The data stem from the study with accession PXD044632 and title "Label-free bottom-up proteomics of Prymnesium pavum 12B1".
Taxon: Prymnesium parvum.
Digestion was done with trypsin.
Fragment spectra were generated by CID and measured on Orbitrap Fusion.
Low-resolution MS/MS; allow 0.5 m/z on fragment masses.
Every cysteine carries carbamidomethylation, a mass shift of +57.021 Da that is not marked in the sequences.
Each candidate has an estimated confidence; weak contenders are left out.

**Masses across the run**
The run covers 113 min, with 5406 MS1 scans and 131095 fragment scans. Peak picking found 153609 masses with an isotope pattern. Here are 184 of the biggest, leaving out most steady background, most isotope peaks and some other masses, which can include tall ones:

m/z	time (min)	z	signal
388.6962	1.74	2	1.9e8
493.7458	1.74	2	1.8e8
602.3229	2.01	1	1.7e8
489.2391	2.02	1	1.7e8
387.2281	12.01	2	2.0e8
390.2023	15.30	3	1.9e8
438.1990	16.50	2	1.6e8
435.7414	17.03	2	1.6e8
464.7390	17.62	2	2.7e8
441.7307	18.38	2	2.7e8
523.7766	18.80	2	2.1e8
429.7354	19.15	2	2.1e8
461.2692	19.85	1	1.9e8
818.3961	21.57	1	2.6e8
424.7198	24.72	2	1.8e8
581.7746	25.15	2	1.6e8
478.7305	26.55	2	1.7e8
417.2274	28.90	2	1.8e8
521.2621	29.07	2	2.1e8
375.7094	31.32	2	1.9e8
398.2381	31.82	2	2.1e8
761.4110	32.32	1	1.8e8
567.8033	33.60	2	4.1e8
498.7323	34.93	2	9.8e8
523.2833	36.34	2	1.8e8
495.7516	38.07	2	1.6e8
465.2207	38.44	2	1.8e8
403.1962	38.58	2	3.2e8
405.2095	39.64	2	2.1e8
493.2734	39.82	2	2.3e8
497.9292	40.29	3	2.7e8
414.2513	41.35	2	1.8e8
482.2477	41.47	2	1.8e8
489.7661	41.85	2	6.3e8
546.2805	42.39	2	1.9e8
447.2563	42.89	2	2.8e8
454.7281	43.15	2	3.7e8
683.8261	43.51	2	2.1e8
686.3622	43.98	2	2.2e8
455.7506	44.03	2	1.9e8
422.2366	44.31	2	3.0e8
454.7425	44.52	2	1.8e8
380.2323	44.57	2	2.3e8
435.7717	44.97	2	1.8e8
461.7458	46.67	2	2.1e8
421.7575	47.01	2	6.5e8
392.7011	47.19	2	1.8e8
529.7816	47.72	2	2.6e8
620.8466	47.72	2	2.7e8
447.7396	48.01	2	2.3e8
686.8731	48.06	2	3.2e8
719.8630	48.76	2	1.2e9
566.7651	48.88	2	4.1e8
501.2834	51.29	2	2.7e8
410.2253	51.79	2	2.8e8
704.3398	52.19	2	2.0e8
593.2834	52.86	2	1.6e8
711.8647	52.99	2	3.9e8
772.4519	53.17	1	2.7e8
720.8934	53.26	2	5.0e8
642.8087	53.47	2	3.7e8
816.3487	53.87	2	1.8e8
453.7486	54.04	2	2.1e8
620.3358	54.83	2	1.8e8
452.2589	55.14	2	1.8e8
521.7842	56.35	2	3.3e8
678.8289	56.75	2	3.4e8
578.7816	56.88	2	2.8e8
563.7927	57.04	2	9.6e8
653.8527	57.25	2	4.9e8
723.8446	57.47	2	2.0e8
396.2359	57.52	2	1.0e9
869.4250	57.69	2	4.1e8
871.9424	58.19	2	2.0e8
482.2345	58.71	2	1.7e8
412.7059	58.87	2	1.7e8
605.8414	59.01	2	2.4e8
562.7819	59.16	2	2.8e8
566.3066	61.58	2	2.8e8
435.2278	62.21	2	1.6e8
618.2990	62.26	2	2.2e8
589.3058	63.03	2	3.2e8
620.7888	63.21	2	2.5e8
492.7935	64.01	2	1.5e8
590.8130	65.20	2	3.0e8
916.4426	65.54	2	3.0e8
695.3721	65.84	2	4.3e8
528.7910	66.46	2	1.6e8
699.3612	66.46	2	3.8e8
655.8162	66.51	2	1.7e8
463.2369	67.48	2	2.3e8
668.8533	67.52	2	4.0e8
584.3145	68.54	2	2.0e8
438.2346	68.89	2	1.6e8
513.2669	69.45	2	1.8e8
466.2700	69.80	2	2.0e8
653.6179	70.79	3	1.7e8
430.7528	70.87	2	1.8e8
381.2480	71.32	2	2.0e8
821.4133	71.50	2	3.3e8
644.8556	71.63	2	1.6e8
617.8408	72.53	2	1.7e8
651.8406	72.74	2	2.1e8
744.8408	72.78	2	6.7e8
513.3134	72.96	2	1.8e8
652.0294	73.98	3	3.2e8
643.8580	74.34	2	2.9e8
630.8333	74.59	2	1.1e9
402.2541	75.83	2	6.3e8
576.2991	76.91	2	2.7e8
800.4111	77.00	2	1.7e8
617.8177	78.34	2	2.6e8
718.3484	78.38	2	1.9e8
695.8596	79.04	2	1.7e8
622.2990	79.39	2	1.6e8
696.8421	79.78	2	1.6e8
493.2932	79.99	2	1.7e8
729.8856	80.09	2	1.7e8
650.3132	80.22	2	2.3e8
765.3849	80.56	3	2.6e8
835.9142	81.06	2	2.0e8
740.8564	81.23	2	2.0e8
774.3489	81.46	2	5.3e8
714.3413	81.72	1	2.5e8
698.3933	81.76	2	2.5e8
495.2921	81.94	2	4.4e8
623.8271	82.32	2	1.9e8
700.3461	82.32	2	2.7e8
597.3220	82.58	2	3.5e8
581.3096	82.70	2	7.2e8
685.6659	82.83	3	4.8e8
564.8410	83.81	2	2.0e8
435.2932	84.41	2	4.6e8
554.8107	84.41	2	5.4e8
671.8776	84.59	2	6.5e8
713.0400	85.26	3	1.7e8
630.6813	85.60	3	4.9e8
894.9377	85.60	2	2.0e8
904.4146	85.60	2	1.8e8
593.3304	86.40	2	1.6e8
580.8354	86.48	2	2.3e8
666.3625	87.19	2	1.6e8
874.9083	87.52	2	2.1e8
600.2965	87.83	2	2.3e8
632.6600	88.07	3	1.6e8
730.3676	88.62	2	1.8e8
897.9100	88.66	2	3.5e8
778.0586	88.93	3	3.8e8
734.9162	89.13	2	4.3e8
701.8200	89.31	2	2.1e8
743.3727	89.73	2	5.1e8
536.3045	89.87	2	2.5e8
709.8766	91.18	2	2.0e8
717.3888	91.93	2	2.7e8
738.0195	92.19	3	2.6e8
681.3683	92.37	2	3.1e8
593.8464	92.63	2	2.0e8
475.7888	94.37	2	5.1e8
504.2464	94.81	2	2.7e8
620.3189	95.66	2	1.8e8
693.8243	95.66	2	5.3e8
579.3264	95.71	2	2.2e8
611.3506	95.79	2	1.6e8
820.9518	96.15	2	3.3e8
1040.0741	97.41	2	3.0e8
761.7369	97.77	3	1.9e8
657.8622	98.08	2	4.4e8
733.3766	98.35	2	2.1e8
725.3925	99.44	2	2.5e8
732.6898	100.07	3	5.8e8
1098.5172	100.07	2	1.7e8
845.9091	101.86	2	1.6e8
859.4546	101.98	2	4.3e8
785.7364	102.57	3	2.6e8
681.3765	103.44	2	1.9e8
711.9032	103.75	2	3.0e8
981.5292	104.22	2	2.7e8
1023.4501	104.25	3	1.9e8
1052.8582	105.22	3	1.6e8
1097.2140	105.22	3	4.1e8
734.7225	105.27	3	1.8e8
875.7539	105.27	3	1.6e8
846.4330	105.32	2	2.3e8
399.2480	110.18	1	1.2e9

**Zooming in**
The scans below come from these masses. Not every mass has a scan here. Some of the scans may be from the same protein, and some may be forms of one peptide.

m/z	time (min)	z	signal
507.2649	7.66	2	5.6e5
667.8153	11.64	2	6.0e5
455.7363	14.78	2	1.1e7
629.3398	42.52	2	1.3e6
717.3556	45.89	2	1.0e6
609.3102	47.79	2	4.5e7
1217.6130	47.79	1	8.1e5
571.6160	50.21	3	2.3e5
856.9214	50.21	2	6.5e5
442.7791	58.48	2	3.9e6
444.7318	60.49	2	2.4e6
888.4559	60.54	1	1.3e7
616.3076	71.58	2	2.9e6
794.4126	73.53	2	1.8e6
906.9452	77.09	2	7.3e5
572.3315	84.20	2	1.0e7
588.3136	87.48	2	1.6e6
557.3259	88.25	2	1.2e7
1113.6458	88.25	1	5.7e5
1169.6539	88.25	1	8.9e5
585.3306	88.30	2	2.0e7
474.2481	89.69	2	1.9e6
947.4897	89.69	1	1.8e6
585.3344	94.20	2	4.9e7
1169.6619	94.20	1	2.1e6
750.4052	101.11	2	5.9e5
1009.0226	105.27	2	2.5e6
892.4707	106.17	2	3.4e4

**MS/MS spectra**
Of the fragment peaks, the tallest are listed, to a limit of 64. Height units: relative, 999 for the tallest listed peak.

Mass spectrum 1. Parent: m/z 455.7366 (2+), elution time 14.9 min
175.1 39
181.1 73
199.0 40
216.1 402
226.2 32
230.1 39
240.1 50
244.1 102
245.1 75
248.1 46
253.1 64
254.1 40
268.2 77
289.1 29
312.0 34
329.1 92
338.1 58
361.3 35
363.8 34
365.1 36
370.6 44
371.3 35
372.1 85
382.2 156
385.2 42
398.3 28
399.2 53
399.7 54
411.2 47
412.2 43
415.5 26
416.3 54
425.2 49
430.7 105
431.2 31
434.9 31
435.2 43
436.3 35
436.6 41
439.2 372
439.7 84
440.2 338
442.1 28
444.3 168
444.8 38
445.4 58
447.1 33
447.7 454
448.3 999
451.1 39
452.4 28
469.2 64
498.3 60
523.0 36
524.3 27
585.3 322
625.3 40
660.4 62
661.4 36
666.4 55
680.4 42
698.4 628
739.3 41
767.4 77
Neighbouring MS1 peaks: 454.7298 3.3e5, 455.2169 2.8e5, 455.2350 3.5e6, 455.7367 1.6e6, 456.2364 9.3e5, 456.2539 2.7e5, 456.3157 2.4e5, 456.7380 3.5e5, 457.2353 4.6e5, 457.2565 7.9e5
Assigned peaks: no ion series assigned
Best match: unidentified

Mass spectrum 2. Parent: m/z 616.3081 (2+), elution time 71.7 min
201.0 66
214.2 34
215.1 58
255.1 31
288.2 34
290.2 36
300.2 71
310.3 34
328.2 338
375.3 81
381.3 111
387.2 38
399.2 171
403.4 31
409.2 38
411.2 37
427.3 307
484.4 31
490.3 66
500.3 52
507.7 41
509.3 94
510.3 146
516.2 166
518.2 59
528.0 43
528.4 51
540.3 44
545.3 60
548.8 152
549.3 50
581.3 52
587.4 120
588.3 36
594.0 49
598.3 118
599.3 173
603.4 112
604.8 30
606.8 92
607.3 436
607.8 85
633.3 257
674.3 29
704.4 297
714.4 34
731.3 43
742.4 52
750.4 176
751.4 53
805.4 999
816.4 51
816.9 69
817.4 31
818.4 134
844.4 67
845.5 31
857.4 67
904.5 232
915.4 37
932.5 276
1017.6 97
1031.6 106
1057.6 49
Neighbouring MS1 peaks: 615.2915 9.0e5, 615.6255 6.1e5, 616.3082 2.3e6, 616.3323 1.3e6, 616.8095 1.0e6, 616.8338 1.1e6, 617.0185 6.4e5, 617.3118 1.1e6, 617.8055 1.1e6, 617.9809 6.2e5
Assigned peaks:
215.1  b2
290.2  y2
300.2  a3
310.3  b3-H2O
328.2  b3
399.2  a4
409.2  b4-H2O
427.3  b4
509.3  y9^2+
510.3  b5-H2O
518.2  y4
528.4  b5
581.3  b6-H2O
599.3  b6
607.3  precursor-H2O^2+
633.3  y5
704.4  y6
714.4  b7
805.4  y7
904.5  y8
1017.6  y9
1057.6  b10
Best match: VDLVTADDLDR - 99%
From: CobW C-terminal domain-containing protein (AB1Y20_004920, A0AB34IY23)

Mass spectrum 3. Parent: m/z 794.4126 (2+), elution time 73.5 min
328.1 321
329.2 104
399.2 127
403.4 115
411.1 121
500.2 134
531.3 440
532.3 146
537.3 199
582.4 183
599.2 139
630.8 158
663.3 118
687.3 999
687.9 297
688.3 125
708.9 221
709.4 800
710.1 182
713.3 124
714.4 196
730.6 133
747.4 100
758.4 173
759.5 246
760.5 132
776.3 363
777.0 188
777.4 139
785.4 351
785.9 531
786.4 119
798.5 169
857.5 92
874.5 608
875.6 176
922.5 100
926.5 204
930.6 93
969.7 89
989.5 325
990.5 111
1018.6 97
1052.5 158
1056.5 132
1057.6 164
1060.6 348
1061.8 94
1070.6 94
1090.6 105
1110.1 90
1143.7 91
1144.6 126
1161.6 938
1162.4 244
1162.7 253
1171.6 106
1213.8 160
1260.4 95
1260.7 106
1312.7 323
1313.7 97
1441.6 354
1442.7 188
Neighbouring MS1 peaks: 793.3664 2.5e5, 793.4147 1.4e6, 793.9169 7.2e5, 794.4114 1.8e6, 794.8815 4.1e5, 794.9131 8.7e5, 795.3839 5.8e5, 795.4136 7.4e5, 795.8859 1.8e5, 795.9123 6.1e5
Against scan 2, this peptide measures about 356.21 Da heavier. Recurring here: scan 2's b3, b6, b7 and b10. Moved by the same mass: that scan's y4 to 874.5 (y7 here), y5 to 989.5 (y8 here), y6 to 1060.6 (y9 here), y7 to 1161.6 (y10 here), y8 to 1260.7 (y11 here).
Assigned peaks:
328.1  b3
399.2  a4
531.3  y4
532.3  y4 M+1
599.2  b6
630.8  y11^2+
687.3  y12^2+
714.4  b7
759.5  y6
760.5  y6 M+1
785.9  precursor-H2O^2+
857.5  y7-NH3
874.5  y7
875.6  y7 M+1
989.5  y8
990.5  y8 M+1
1057.6  b10
1060.6  y9
1061.8  y9 M+1
1144.6  y10-NH3
1161.6  y10
1260.7  y11
1312.7  b12
1313.7  b12 M+1
1441.6  b13
1442.7  b13 M+1
Best match: VDLVTADDLDRVEK - 99%
From: CobW C-terminal domain-containing protein (AB1Y20_004920, A0AB34IY23)

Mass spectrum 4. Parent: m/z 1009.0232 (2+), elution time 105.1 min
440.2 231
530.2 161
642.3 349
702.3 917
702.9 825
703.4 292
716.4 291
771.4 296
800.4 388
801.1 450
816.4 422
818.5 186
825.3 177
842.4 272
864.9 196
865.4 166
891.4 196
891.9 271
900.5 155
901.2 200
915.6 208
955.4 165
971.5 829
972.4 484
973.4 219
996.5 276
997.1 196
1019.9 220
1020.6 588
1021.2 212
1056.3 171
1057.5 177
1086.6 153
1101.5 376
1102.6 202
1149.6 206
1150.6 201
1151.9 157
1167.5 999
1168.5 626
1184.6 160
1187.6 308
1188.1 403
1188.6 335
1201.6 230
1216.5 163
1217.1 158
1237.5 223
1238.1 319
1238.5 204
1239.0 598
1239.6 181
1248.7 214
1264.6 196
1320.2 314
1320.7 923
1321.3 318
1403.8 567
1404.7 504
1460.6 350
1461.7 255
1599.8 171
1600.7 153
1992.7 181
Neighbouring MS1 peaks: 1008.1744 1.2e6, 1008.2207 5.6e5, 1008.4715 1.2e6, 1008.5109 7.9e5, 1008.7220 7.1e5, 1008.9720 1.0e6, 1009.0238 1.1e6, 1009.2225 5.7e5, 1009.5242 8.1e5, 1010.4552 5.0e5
Assigned peaks:
816.4  y8
915.6  y9
955.4  b9-H2O
1101.5  y11
1184.6  b11-NH3
1201.6  b11
1248.7  y12
Best match: IAVIENEFGEVGVDDALVK - 90%
From: CobW C-terminal domain-containing protein (AB1Y20_004920, A0AB34IY23)

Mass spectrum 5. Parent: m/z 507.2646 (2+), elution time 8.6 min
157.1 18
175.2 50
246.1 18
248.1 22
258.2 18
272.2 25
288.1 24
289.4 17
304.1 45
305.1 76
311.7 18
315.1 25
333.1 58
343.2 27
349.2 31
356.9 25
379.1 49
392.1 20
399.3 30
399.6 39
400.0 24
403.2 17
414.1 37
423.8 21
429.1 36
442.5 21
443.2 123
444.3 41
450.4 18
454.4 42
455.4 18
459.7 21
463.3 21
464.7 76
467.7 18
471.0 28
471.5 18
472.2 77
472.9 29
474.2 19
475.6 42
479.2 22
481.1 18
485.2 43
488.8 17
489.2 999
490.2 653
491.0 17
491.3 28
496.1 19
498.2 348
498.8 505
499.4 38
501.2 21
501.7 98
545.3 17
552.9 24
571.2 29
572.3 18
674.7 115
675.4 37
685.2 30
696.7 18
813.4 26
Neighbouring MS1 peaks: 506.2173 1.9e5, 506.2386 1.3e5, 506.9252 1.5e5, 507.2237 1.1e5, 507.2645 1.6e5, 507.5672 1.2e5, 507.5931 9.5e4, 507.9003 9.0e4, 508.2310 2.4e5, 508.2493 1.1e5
Assigned peaks:
175.2  y1
315.1  a3
414.1  y4
485.2  y5
498.2  precursor-H2O^2+
Best match: RDAWAAAPR - 95%
From: Uncharacterized protein (AB1Y20_010902, A0AB34ISN7)

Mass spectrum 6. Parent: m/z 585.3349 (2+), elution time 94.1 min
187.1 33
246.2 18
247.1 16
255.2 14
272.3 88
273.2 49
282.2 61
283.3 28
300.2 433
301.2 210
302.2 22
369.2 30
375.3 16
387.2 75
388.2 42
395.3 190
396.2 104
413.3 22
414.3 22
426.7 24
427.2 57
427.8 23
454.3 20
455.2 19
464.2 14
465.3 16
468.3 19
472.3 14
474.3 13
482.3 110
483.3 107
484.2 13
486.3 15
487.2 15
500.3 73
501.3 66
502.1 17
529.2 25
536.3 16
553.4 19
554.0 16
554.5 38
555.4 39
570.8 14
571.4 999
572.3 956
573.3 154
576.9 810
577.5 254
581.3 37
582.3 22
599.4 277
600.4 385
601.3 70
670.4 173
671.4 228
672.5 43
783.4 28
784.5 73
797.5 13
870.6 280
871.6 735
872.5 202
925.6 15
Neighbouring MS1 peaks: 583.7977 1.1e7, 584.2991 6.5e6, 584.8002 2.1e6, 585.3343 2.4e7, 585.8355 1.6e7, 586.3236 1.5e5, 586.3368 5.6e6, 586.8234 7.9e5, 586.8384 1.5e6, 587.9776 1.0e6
Assigned peaks:
246.2  y2
272.3  a2
282.2  b2-H2O
300.2  b2
369.2  b3-H2O
375.3  y3
387.2  b3
474.3  y4
482.3  b4-H2O
500.3  b4
571.4  y5
581.3  b5-H2O
599.4  b5
670.4  y6
783.4  y7
870.6  y8
Best match: LWSLVPVEAR - 99%
From: Large ribosomal subunit protein uL15/eL18 domain-containing protein (AB1Y20_011636, A0AB34IIM4)

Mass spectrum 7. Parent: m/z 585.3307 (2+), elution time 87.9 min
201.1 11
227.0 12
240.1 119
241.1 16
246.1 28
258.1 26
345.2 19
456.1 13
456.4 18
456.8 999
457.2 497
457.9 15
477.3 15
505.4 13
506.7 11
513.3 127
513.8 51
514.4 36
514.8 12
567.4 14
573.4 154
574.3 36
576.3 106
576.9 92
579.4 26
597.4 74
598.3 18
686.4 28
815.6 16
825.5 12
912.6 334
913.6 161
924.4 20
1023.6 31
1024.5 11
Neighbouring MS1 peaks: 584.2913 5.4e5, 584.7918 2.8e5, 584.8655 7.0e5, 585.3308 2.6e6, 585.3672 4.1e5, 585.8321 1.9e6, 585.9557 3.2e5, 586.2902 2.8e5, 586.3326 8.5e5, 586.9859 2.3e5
Assigned peaks:
240.1  b3-H2O
246.1  y2
258.1  b3
456.8  y8^2+
513.3  y9^2+
573.4  y5
574.3  y5 M+1
576.3  precursor-H2O^2+
579.4  b6-H2O
597.4  b6
598.3  b6 M+1
686.4  y6
912.6  y8
913.6  y8 M+1
1023.6  b10
1024.5  b10 M+1
Best match: GSLPEIPMVVK - 99%
From: Large ribosomal subunit protein uL15/eL18 domain-containing protein (AB1Y20_011636, A0AB34IIM4)

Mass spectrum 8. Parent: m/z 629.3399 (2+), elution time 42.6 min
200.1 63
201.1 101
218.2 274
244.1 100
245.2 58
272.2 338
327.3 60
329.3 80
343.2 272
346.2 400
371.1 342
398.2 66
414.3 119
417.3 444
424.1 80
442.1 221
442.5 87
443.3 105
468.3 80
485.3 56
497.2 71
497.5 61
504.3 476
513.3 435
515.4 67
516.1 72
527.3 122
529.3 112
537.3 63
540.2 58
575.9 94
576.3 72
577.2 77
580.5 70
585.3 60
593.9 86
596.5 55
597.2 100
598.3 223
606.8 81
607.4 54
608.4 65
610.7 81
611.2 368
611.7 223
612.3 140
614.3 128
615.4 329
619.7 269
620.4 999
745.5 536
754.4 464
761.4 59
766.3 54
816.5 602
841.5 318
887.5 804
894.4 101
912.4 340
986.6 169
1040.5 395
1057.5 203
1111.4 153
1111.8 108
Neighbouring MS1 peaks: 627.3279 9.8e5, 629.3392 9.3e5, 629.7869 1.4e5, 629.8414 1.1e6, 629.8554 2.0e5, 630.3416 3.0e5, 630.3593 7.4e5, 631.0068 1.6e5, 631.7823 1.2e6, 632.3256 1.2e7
Assigned peaks:
200.1  y2-H2O
201.1  b2
218.2  y2
244.1  a3
272.2  b3
329.3  y3-NH3
343.2  a4
346.2  y3
371.1  b4
414.3  a5
417.3  y4
424.1  b5-H2O
442.1  b5
504.3  y5
513.3  b6
529.3  y11^2+
593.9  y12^2+
608.4  b7-H2O
614.3  y6-H2O
615.4  y6-NH3
620.4  precursor-H2O^2+
745.5  y7
754.4  b8
816.5  y8
841.5  b9
887.5  y9
894.4  b10-H2O
912.4  b10
986.6  y10
1040.5  b11
1057.5  y11
Best match: AEAVAALQSAQAK - 99%
From: GB1/RHD3-type G domain-containing protein (AB1Y20_018154, A0AB34JQP7)

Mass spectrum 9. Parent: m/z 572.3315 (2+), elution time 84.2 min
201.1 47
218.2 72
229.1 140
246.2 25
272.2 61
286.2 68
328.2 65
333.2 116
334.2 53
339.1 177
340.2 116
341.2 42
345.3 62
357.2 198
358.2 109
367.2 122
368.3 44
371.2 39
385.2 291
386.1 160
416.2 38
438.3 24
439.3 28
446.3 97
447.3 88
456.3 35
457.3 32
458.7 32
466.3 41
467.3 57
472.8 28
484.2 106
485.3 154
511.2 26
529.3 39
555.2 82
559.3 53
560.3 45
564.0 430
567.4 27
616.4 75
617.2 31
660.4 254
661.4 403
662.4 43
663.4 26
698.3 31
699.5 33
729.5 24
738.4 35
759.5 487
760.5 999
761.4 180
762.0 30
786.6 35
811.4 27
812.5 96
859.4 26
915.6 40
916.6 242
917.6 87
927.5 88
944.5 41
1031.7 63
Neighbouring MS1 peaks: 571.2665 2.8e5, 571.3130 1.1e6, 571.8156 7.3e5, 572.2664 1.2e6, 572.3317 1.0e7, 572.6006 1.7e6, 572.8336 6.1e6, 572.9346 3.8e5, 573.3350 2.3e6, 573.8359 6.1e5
Assigned peaks:
218.2  y2
229.1  b2
286.2  b3
333.2  y3
357.2  a4
367.2  b4-H2O
368.3  b4-H2O M+1
385.2  b4
446.3  y4
456.3  a5
466.3  b5-H2O
484.2  b5
559.3  y5
567.4  b6-H2O
660.4  y6
698.3  b7
759.5  y7
811.4  b8
915.6  y9
Best match: LDGVVTLIDAK - 99%
From: CobW C-terminal domain-containing protein (AB1Y20_004920, A0AB34IY23)

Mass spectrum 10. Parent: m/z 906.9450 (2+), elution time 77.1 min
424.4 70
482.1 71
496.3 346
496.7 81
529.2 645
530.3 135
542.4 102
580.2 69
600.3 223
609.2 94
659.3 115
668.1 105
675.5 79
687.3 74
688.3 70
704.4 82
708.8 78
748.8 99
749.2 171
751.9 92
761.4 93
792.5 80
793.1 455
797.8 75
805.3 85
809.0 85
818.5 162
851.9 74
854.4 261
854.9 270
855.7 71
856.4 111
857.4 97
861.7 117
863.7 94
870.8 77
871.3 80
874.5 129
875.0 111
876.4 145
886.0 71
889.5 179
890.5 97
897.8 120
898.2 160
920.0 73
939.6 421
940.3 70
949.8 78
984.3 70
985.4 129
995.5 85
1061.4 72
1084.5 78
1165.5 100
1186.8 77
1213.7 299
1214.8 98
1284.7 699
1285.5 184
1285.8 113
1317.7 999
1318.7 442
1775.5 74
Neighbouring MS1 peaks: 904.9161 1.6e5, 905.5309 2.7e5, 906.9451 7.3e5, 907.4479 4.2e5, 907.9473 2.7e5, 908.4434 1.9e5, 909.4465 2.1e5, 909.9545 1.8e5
Assigned peaks:
529.2  y4
530.3  y4 M+1
600.3  y5
854.4  b15^2+
898.2  precursor-H2O^2+
1084.5  y9
1213.7  b11
1214.8  b11 M+1
1284.7  b12
1285.5  b12 M+1
Best match: VSARPAFQEQVAPYYS - 75%; something unlisted - 25%
From: Glutathione transferase (AB1Y20_002415, A0AB34JB97), if the peptide is right

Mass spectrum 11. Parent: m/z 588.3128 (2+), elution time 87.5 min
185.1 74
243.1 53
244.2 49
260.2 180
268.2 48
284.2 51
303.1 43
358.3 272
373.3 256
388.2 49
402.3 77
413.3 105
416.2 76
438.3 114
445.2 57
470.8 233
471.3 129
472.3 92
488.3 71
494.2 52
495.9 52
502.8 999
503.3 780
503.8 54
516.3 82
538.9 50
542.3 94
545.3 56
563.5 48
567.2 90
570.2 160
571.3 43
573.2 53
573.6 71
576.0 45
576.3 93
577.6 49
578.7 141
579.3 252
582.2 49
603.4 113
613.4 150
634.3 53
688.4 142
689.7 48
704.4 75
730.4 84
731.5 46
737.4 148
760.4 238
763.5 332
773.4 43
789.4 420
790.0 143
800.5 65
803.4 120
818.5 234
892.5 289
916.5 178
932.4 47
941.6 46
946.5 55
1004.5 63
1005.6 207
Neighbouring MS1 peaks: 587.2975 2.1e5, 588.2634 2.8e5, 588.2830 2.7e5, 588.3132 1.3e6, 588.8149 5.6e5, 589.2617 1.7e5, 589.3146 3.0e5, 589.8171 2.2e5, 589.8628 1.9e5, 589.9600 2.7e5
Assigned peaks:
244.2  y2
358.3  y3
388.2  a4
416.2  b4
471.3  y4
542.3  y5
545.3  b5-H2O
579.3  precursor-H2O^2+
613.4  y6
634.3  b6
760.4  y7
800.5  b8-H2O
818.5  b8
932.4  b9
946.5  y8
Best match: SAAWFAAINPK - 99%
From: Glutathione transferase (AB1Y20_002415, A0AB34JB97)

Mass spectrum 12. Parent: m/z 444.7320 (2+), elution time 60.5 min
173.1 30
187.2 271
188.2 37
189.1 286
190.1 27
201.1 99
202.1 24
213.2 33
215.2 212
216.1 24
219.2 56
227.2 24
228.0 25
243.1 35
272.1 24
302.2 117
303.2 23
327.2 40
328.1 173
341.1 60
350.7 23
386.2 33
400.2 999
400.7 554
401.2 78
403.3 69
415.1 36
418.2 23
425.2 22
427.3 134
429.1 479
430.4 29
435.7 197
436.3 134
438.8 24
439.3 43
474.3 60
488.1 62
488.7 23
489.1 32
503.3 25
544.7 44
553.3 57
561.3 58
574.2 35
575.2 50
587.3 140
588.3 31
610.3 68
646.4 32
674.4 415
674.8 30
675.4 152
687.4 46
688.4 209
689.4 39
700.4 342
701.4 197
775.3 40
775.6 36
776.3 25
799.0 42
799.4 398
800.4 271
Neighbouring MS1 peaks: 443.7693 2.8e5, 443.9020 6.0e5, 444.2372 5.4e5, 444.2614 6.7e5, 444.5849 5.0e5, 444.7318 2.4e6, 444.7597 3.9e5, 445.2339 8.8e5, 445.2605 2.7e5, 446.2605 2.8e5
Assigned peaks:
189.1  y2
302.2  y3
328.1  b5
435.7  precursor-H2O^2+
488.1  b6
561.3  y5
587.3  b7
588.3  b7 M+1
700.4  b8
701.4  b8 M+1
799.4  b9
Best match: AAGGACVLVA - 99%
From: Large ribosomal subunit protein uL15/eL18 domain-containing protein (AB1Y20_011636, A0AB34IIM4)

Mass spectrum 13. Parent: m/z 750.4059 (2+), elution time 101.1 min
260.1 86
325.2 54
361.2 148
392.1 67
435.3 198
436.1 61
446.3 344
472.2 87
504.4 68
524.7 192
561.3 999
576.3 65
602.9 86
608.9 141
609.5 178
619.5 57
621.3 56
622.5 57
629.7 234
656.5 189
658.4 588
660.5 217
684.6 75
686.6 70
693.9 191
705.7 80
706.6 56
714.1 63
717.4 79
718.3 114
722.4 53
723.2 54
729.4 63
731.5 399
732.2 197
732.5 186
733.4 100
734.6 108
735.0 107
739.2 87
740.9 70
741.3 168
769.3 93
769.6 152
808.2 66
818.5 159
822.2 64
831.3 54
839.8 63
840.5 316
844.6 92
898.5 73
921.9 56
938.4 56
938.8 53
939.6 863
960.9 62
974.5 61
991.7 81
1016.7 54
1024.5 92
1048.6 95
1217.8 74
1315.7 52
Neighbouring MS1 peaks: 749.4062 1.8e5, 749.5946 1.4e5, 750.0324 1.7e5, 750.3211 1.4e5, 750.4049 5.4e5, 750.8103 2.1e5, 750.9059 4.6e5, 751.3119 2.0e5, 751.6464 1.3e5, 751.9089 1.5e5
Assigned peaks:
446.3  y4
561.3  y5
656.5  b6
658.4  y12^2+
660.5  y6
693.9  y13^2+
731.5  y7
741.3  precursor-H2O^2+
769.6  b7
840.5  b8
844.6  y8
939.6  b9
991.7  y9
1315.7  y12
Best match: [Acetyl]-AAPVQFIAVDPTTK - 99%
From: GB1/RHD3-type G domain-containing protein (AB1Y20_018154, A0AB34JQP7)

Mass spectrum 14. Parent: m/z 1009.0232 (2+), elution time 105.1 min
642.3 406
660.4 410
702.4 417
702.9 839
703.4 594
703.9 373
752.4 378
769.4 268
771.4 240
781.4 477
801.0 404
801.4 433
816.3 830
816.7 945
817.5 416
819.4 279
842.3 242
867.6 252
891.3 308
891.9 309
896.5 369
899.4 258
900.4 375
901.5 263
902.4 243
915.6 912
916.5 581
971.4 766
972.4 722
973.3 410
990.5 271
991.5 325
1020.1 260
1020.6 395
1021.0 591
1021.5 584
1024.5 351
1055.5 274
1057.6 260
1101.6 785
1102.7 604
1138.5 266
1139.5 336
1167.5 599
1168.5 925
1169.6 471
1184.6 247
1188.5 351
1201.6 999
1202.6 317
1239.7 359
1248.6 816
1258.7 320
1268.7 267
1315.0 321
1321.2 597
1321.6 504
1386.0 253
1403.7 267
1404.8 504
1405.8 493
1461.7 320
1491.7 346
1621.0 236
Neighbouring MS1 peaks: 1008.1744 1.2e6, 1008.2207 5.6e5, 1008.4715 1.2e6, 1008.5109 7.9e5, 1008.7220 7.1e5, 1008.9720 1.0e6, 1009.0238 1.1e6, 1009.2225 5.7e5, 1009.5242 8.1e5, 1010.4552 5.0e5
Same precursor as scan 4 and at about the same time. Recurring here: scan 4's b11, y8, y9, y11 and y12.
Assigned peaks:
660.4  y6
752.4  b7-NH3
769.4  b7
816.3  y8
867.6  y16^2+
899.4  b8-NH3
915.6  y9
1101.6  y11
1184.6  b11-NH3
1201.6  b11
1202.6  b11 M+1
1248.6  y12
1258.7  b12
1491.7  y14
1621.0  y15
Best match: IAVIENEFGEVGVDDALVK - 99%
From: CobW C-terminal domain-containing protein (AB1Y20_004920, A0AB34IY23)

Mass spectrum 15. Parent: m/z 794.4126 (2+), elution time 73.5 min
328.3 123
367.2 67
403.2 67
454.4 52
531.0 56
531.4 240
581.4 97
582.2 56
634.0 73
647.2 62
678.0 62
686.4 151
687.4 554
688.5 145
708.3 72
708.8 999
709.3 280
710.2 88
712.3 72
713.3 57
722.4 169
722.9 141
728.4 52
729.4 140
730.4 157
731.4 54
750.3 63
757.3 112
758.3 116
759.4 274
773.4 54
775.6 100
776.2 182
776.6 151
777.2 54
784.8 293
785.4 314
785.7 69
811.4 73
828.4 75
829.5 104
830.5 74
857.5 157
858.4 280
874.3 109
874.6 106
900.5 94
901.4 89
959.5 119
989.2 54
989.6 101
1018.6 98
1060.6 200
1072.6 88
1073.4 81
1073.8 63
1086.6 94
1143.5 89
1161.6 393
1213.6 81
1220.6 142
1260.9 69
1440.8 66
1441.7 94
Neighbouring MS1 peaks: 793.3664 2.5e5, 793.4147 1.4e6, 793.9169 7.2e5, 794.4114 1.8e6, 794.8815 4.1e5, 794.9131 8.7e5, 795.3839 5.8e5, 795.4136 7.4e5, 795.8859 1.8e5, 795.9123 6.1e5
The same precursor as scan 3 and at about the same time. The peaks in common include scan 3's b13, y4, y6, y7, y8, y9, y10 and y12^2+.
Assigned peaks:
328.3  b3
531.0  y9^2+
531.4  y4
581.4  b6-H2O
686.4  a7
687.4  y12^2+
759.4  y6
785.4  precursor-H2O^2+
811.4  b8-H2O
829.5  b8
857.5  y7-NH3
874.6  y7
989.6  y8
1060.6  y9
1161.6  y10
1213.6  b11
1441.7  b13
Best match: VDLVTADDLDRVEK - 99%
From: CobW C-terminal domain-containing protein (AB1Y20_004920, A0AB34IY23)

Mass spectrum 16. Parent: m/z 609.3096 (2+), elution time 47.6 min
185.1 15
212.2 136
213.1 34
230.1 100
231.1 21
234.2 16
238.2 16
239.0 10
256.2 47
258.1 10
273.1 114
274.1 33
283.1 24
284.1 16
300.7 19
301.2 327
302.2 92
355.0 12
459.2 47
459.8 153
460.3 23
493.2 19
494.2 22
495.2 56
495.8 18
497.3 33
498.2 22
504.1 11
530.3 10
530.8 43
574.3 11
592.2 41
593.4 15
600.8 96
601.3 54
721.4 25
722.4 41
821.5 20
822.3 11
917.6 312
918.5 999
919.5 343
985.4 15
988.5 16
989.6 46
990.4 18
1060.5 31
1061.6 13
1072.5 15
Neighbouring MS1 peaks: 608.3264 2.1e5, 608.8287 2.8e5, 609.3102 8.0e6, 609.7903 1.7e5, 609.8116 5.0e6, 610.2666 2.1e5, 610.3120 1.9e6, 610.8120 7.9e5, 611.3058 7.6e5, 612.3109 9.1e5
Assigned peaks:
212.2  b3-H2O
230.1  b3
234.2  y2
273.1  a4
283.1  b4-H2O
301.2  b4
459.2  y8^2+
497.3  b6
721.4  y6
917.6  y8
Best match: ASAAPVIDCVSK - 99%
From: Large ribosomal subunit protein uL15/eL18 domain-containing protein (AB1Y20_011636, A0AB34IIM4)

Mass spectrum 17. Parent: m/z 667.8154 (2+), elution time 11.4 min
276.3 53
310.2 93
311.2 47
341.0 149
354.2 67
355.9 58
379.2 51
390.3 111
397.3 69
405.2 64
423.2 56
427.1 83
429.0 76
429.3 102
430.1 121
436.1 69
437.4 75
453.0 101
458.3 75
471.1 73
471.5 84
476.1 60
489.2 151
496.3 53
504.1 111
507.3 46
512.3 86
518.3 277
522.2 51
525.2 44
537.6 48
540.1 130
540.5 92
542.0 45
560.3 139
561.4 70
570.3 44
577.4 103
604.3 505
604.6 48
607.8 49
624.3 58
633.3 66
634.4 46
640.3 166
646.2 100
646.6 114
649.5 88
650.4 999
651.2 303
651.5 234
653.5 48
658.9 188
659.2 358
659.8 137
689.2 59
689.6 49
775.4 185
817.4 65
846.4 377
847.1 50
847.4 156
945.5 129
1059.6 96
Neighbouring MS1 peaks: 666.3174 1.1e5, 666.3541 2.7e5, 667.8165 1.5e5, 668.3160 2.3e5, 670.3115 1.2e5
Assigned peaks:
276.3  y2
390.3  b5
489.2  b6
518.3  y4
560.3  b7
561.4  b7 M+1
646.2  y5
659.2  precursor-H2O^2+
689.2  b8
775.4  y6
817.4  b9
846.4  y7
945.5  y8
1059.6  b11
Best match: GSSSAVAEQNQTR - 99%
From: GB1/RHD3-type G domain-containing protein (AB1Y20_018154, A0AB34JQP7)

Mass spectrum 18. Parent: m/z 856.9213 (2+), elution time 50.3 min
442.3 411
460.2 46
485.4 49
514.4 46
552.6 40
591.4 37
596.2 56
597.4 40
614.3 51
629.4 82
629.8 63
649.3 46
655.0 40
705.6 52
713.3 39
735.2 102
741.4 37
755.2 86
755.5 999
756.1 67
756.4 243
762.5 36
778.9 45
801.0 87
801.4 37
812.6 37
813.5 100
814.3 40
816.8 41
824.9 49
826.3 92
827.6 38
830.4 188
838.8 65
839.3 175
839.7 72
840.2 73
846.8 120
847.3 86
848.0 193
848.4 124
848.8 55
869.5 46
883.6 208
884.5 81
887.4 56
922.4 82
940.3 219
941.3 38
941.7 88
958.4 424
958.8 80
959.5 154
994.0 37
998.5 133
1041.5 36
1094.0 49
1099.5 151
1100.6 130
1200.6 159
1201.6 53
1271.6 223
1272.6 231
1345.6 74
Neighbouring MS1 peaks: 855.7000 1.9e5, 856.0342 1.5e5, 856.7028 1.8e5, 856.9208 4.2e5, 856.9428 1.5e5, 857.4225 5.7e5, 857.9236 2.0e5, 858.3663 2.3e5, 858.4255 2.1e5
Assigned peaks:
442.3  y4 or b5
485.4  a6
596.2  b7-H2O
614.3  b7
755.5  y7
826.3  y8
830.4  b9
848.0  precursor-H2O^2+
869.5  b10-H2O
883.6  y9
884.5  y9 M+1
887.4  b10
940.3  b11-H2O
941.3  b11-H2O M+1
958.4  b11
998.5  y10
1099.5  y11
1100.6  y11 M+1
1200.6  y12
1201.6  y12 M+1
1271.6  y13 or b14
Best match: LGEAAATTDGAPSEPAVR - 90%
From: Guanine nucleotide-binding protein subunit beta-like protein (AB1Y20_016680, A0AB34IAR2)

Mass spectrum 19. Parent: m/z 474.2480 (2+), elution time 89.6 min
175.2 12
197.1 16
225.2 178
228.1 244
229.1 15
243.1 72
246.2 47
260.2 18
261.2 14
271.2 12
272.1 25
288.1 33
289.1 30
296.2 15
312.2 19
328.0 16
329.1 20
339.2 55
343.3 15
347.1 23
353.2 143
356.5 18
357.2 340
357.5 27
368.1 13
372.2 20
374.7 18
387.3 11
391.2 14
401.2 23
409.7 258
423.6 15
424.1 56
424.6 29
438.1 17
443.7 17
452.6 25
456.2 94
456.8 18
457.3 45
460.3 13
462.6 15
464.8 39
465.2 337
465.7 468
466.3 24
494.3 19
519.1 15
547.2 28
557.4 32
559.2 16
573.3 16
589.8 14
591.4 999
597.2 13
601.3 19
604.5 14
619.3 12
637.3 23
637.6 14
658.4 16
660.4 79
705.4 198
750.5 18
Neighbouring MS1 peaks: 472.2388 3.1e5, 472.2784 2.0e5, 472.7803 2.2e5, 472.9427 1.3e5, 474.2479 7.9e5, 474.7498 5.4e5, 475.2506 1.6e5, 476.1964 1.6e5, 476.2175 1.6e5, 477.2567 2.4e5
Assigned peaks:
225.2  b2-H2O
228.1  y2-H2O
243.1  b2
246.2  y2
339.2  b3-H2O
347.1  y3
353.2  y6^2+
357.2  b3
409.7  y7^2+
465.7  precursor-H2O^2+
591.4  y5
705.4  y6
Best match: [Acetyl]-SLNPFTAR - 99%
From: Reactive oxygen species modulator 1 (AB1Y20_012756, A0AB34ILE9)

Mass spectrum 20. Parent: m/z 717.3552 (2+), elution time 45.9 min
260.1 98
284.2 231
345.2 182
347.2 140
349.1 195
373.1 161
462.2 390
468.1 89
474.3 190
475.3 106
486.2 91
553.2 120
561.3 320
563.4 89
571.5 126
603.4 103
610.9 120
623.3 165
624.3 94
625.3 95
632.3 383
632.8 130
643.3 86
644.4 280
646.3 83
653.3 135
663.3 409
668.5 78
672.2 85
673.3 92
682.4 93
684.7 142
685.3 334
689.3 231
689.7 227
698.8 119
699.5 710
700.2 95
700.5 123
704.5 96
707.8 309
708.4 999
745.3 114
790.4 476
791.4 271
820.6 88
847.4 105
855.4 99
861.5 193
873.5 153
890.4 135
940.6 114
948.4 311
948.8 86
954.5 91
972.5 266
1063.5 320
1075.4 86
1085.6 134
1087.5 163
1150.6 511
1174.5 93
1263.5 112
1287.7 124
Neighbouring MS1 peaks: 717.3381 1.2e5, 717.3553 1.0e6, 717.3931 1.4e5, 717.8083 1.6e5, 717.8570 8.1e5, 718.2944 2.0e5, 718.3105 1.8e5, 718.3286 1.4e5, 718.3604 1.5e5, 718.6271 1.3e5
Assigned peaks:
284.2  b3
347.2  y3
462.2  y4
486.2  b5
561.3  y5
632.3  y12^2+
644.4  b7
689.3  y6
708.4  precursor-H2O^2+
745.3  b8
790.4  y7
791.4  y7 M+1
861.5  y8
873.5  b9
948.4  y9
954.5  b10-H2O
972.5  b10
1063.5  y10
1087.5  b11
1150.6  y11
1287.7  b13
Best match: AVLSDSATQVDAEK - 99%
From: GB1/RHD3-type G domain-containing protein (AB1Y20_018154, A0AB34JQP7)

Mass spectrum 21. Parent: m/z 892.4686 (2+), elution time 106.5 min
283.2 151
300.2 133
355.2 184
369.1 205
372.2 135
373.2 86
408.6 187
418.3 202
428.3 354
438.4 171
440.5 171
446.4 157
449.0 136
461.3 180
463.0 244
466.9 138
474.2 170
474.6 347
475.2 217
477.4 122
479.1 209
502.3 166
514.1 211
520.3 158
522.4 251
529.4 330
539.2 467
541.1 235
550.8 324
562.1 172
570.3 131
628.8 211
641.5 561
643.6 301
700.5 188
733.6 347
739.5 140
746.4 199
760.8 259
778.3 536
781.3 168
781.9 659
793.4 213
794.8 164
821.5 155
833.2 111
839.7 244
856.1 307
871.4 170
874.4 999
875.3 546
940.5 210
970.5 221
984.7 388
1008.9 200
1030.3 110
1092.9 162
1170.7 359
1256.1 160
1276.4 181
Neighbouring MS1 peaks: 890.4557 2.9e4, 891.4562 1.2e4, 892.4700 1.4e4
Assigned peaks: no ion series assigned
Best match: no reliable match

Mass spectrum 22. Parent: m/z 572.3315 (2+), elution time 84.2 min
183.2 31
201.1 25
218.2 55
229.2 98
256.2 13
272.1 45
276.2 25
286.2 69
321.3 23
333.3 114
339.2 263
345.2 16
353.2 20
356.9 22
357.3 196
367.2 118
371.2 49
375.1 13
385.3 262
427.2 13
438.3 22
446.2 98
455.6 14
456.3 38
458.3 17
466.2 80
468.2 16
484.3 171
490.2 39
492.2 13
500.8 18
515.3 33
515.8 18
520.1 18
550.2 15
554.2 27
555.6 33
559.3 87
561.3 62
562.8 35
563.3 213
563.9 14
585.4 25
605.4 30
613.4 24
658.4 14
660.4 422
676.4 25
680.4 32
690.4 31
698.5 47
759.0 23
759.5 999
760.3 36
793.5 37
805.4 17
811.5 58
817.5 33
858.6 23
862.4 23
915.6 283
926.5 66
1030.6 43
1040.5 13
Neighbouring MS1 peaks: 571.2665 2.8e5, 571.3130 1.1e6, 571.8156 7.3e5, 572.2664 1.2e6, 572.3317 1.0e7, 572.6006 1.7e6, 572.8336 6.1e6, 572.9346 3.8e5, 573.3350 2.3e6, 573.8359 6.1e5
The same precursor as scan 9 and at about the same time. Recurring here: that scan's b8, y2, y3, y4, y5, y6, y7 and y9.
Assigned peaks:
218.2  y2
229.2  b2
286.2  b3
333.3  y3
357.3  a4
367.2  b4-H2O
385.3  b4
446.2  y4
456.3  a5
466.2  b5-H2O
484.3  b5
559.3  y5
563.3  precursor-H2O^2+
585.4  b6
660.4  y6
680.4  b7-H2O
698.5  b7
759.5  y7
793.5  b8-H2O
811.5  b8
858.6  y8
915.6  y9
926.5  b9
1030.6  y10
Best match: LDGVVTLIDAK - 99%
From: CobW C-terminal domain-containing protein (AB1Y20_004920, A0AB34IY23)

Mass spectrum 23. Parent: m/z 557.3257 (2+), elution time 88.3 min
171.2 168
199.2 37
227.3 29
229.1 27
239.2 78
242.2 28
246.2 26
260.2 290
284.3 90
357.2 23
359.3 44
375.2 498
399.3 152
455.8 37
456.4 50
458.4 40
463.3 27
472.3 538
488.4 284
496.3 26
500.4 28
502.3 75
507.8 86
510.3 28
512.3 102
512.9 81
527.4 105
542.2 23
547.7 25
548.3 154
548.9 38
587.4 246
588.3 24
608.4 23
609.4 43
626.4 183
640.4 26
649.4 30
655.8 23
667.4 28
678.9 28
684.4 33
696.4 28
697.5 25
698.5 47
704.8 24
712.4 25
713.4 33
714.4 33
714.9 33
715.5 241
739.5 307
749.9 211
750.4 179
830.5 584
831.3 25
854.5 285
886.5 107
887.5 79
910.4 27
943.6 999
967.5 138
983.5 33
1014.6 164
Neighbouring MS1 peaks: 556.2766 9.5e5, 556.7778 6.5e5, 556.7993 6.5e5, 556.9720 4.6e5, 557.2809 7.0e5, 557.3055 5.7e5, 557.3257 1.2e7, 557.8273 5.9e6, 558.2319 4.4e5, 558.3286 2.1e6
Assigned peaks:
171.2  b2
242.2  y2-H2O
260.2  y2
284.3  b3
357.2  y3-H2O
375.2  y3
399.3  b4
472.3  y8^2+
488.4  y4
507.8  y9^2+
510.3  b5-NH3
527.4  b5
548.3  precursor-H2O^2+
587.4  y5
588.3  y5 M+1
608.4  b6-H2O
609.4  b6-NH3
626.4  b6
698.5  y6-NH3
715.5  y6
739.5  b7
830.5  y7
854.5  b8
943.6  y8
967.5  b9
1014.6  y9
Best match: VALDQVIDLK - 99%
From: CobW C-terminal domain-containing protein (AB1Y20_004920, A0AB34IY23)

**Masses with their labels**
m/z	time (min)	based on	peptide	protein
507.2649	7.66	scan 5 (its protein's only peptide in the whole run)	RDAWAAAPR	Uncharacterized protein (A0AB34ISN7) (rests on one peptide)
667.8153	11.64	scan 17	GSSSAVAEQNQTR	GB1/RHD3-type G domain-containing protein (A0AB34JQP7)
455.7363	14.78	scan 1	unknown	-
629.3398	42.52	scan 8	AEAVAALQSAQAK	GB1/RHD3-type G domain-containing protein (A0AB34JQP7)
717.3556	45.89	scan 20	AVLSDSATQVDAEK	GB1/RHD3-type G domain-containing protein (A0AB34JQP7)
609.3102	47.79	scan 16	ASAAPVIDCVSK	Large ribosomal subunit protein uL15/eL18 domain-containing protein (A0AB34IIM4)
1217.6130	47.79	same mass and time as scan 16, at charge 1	ASAAPVIDCVSK	Large ribosomal subunit protein uL15/eL18 domain-containing protein (A0AB34IIM4)
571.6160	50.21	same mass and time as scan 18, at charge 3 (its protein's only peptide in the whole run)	LGEAAATTDGAPSEPAVR	Guanine nucleotide-binding protein subunit beta-like protein (A0AB34IAR2) (rests on one peptide)
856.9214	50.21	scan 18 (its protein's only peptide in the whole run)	LGEAAATTDGAPSEPAVR	Guanine nucleotide-binding protein subunit beta-like protein (A0AB34IAR2) (rests on one peptide)
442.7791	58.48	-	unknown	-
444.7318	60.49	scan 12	AAGGACVLVA	Large ribosomal subunit protein uL15/eL18 domain-containing protein (A0AB34IIM4)
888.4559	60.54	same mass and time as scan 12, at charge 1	AAGGACVLVA	Large ribosomal subunit protein uL15/eL18 domain-containing protein (A0AB34IIM4)
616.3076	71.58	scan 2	VDLVTADDLDR	CobW C-terminal domain-containing protein (A0AB34IY23)
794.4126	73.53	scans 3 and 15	VDLVTADDLDRVEK	CobW C-terminal domain-containing protein (A0AB34IY23)
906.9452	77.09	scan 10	VSARPAFQEQVAPYYS (uncertain)	Glutathione transferase (A0AB34JB97), if the peptide is right
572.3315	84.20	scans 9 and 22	LDGVVTLIDAK	CobW C-terminal domain-containing protein (A0AB34IY23)
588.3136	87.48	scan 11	SAAWFAAINPK	Glutathione transferase (A0AB34JB97)
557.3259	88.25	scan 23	VALDQVIDLK	CobW C-terminal domain-containing protein (A0AB34IY23)
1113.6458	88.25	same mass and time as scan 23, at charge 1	VALDQVIDLK	CobW C-terminal domain-containing protein (A0AB34IY23)
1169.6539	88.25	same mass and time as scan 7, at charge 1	GSLPEIPMVVK	Large ribosomal subunit protein uL15/eL18 domain-containing protein (A0AB34IIM4)
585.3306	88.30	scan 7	GSLPEIPMVVK	Large ribosomal subunit protein uL15/eL18 domain-containing protein (A0AB34IIM4)
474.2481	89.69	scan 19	[Acetyl]-SLNPFTAR	Reactive oxygen species modulator 1 (A0AB34ILE9)
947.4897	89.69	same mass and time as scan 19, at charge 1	[Acetyl]-SLNPFTAR	Reactive oxygen species modulator 1 (A0AB34ILE9)
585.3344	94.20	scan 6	LWSLVPVEAR	Large ribosomal subunit protein uL15/eL18 domain-containing protein (A0AB34IIM4)
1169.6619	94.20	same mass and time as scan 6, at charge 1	LWSLVPVEAR	Large ribosomal subunit protein uL15/eL18 domain-containing protein (A0AB34IIM4)
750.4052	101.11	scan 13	[Acetyl]-AAPVQFIAVDPTTK	GB1/RHD3-type G domain-containing protein (A0AB34JQP7)
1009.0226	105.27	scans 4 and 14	IAVIENEFGEVGVDDALVK	CobW C-terminal domain-containing protein (A0AB34IY23)
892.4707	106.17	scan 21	unknown	-

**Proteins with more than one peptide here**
- Scans 2, 3, 4, 9, 14, 15, 22 and 23: 5 peptides of CobW C-terminal domain-containing protein (AB1Y20_004920, A0AB34IY23). These scans cover residues 36-54, 125-135, 168-181 and 200-209 of its 333 residues.
- Scans 6, 7, 12 and 16: 4 peptides of Large ribosomal subunit protein uL15/eL18 domain-containing protein (AB1Y20_011636, A0AB34IIM4). These scans cover residues 81-90, 95-106, 115-125 and 139-148 of its 148 residues.
- Scans 8, 13, 17 and 20: 4 peptides of GB1/RHD3-type G domain-containing protein (AB1Y20_018154, A0AB34JQP7). These scans cover residues 2-15, 208-220, 472-485 and 507-519 of its 747 residues.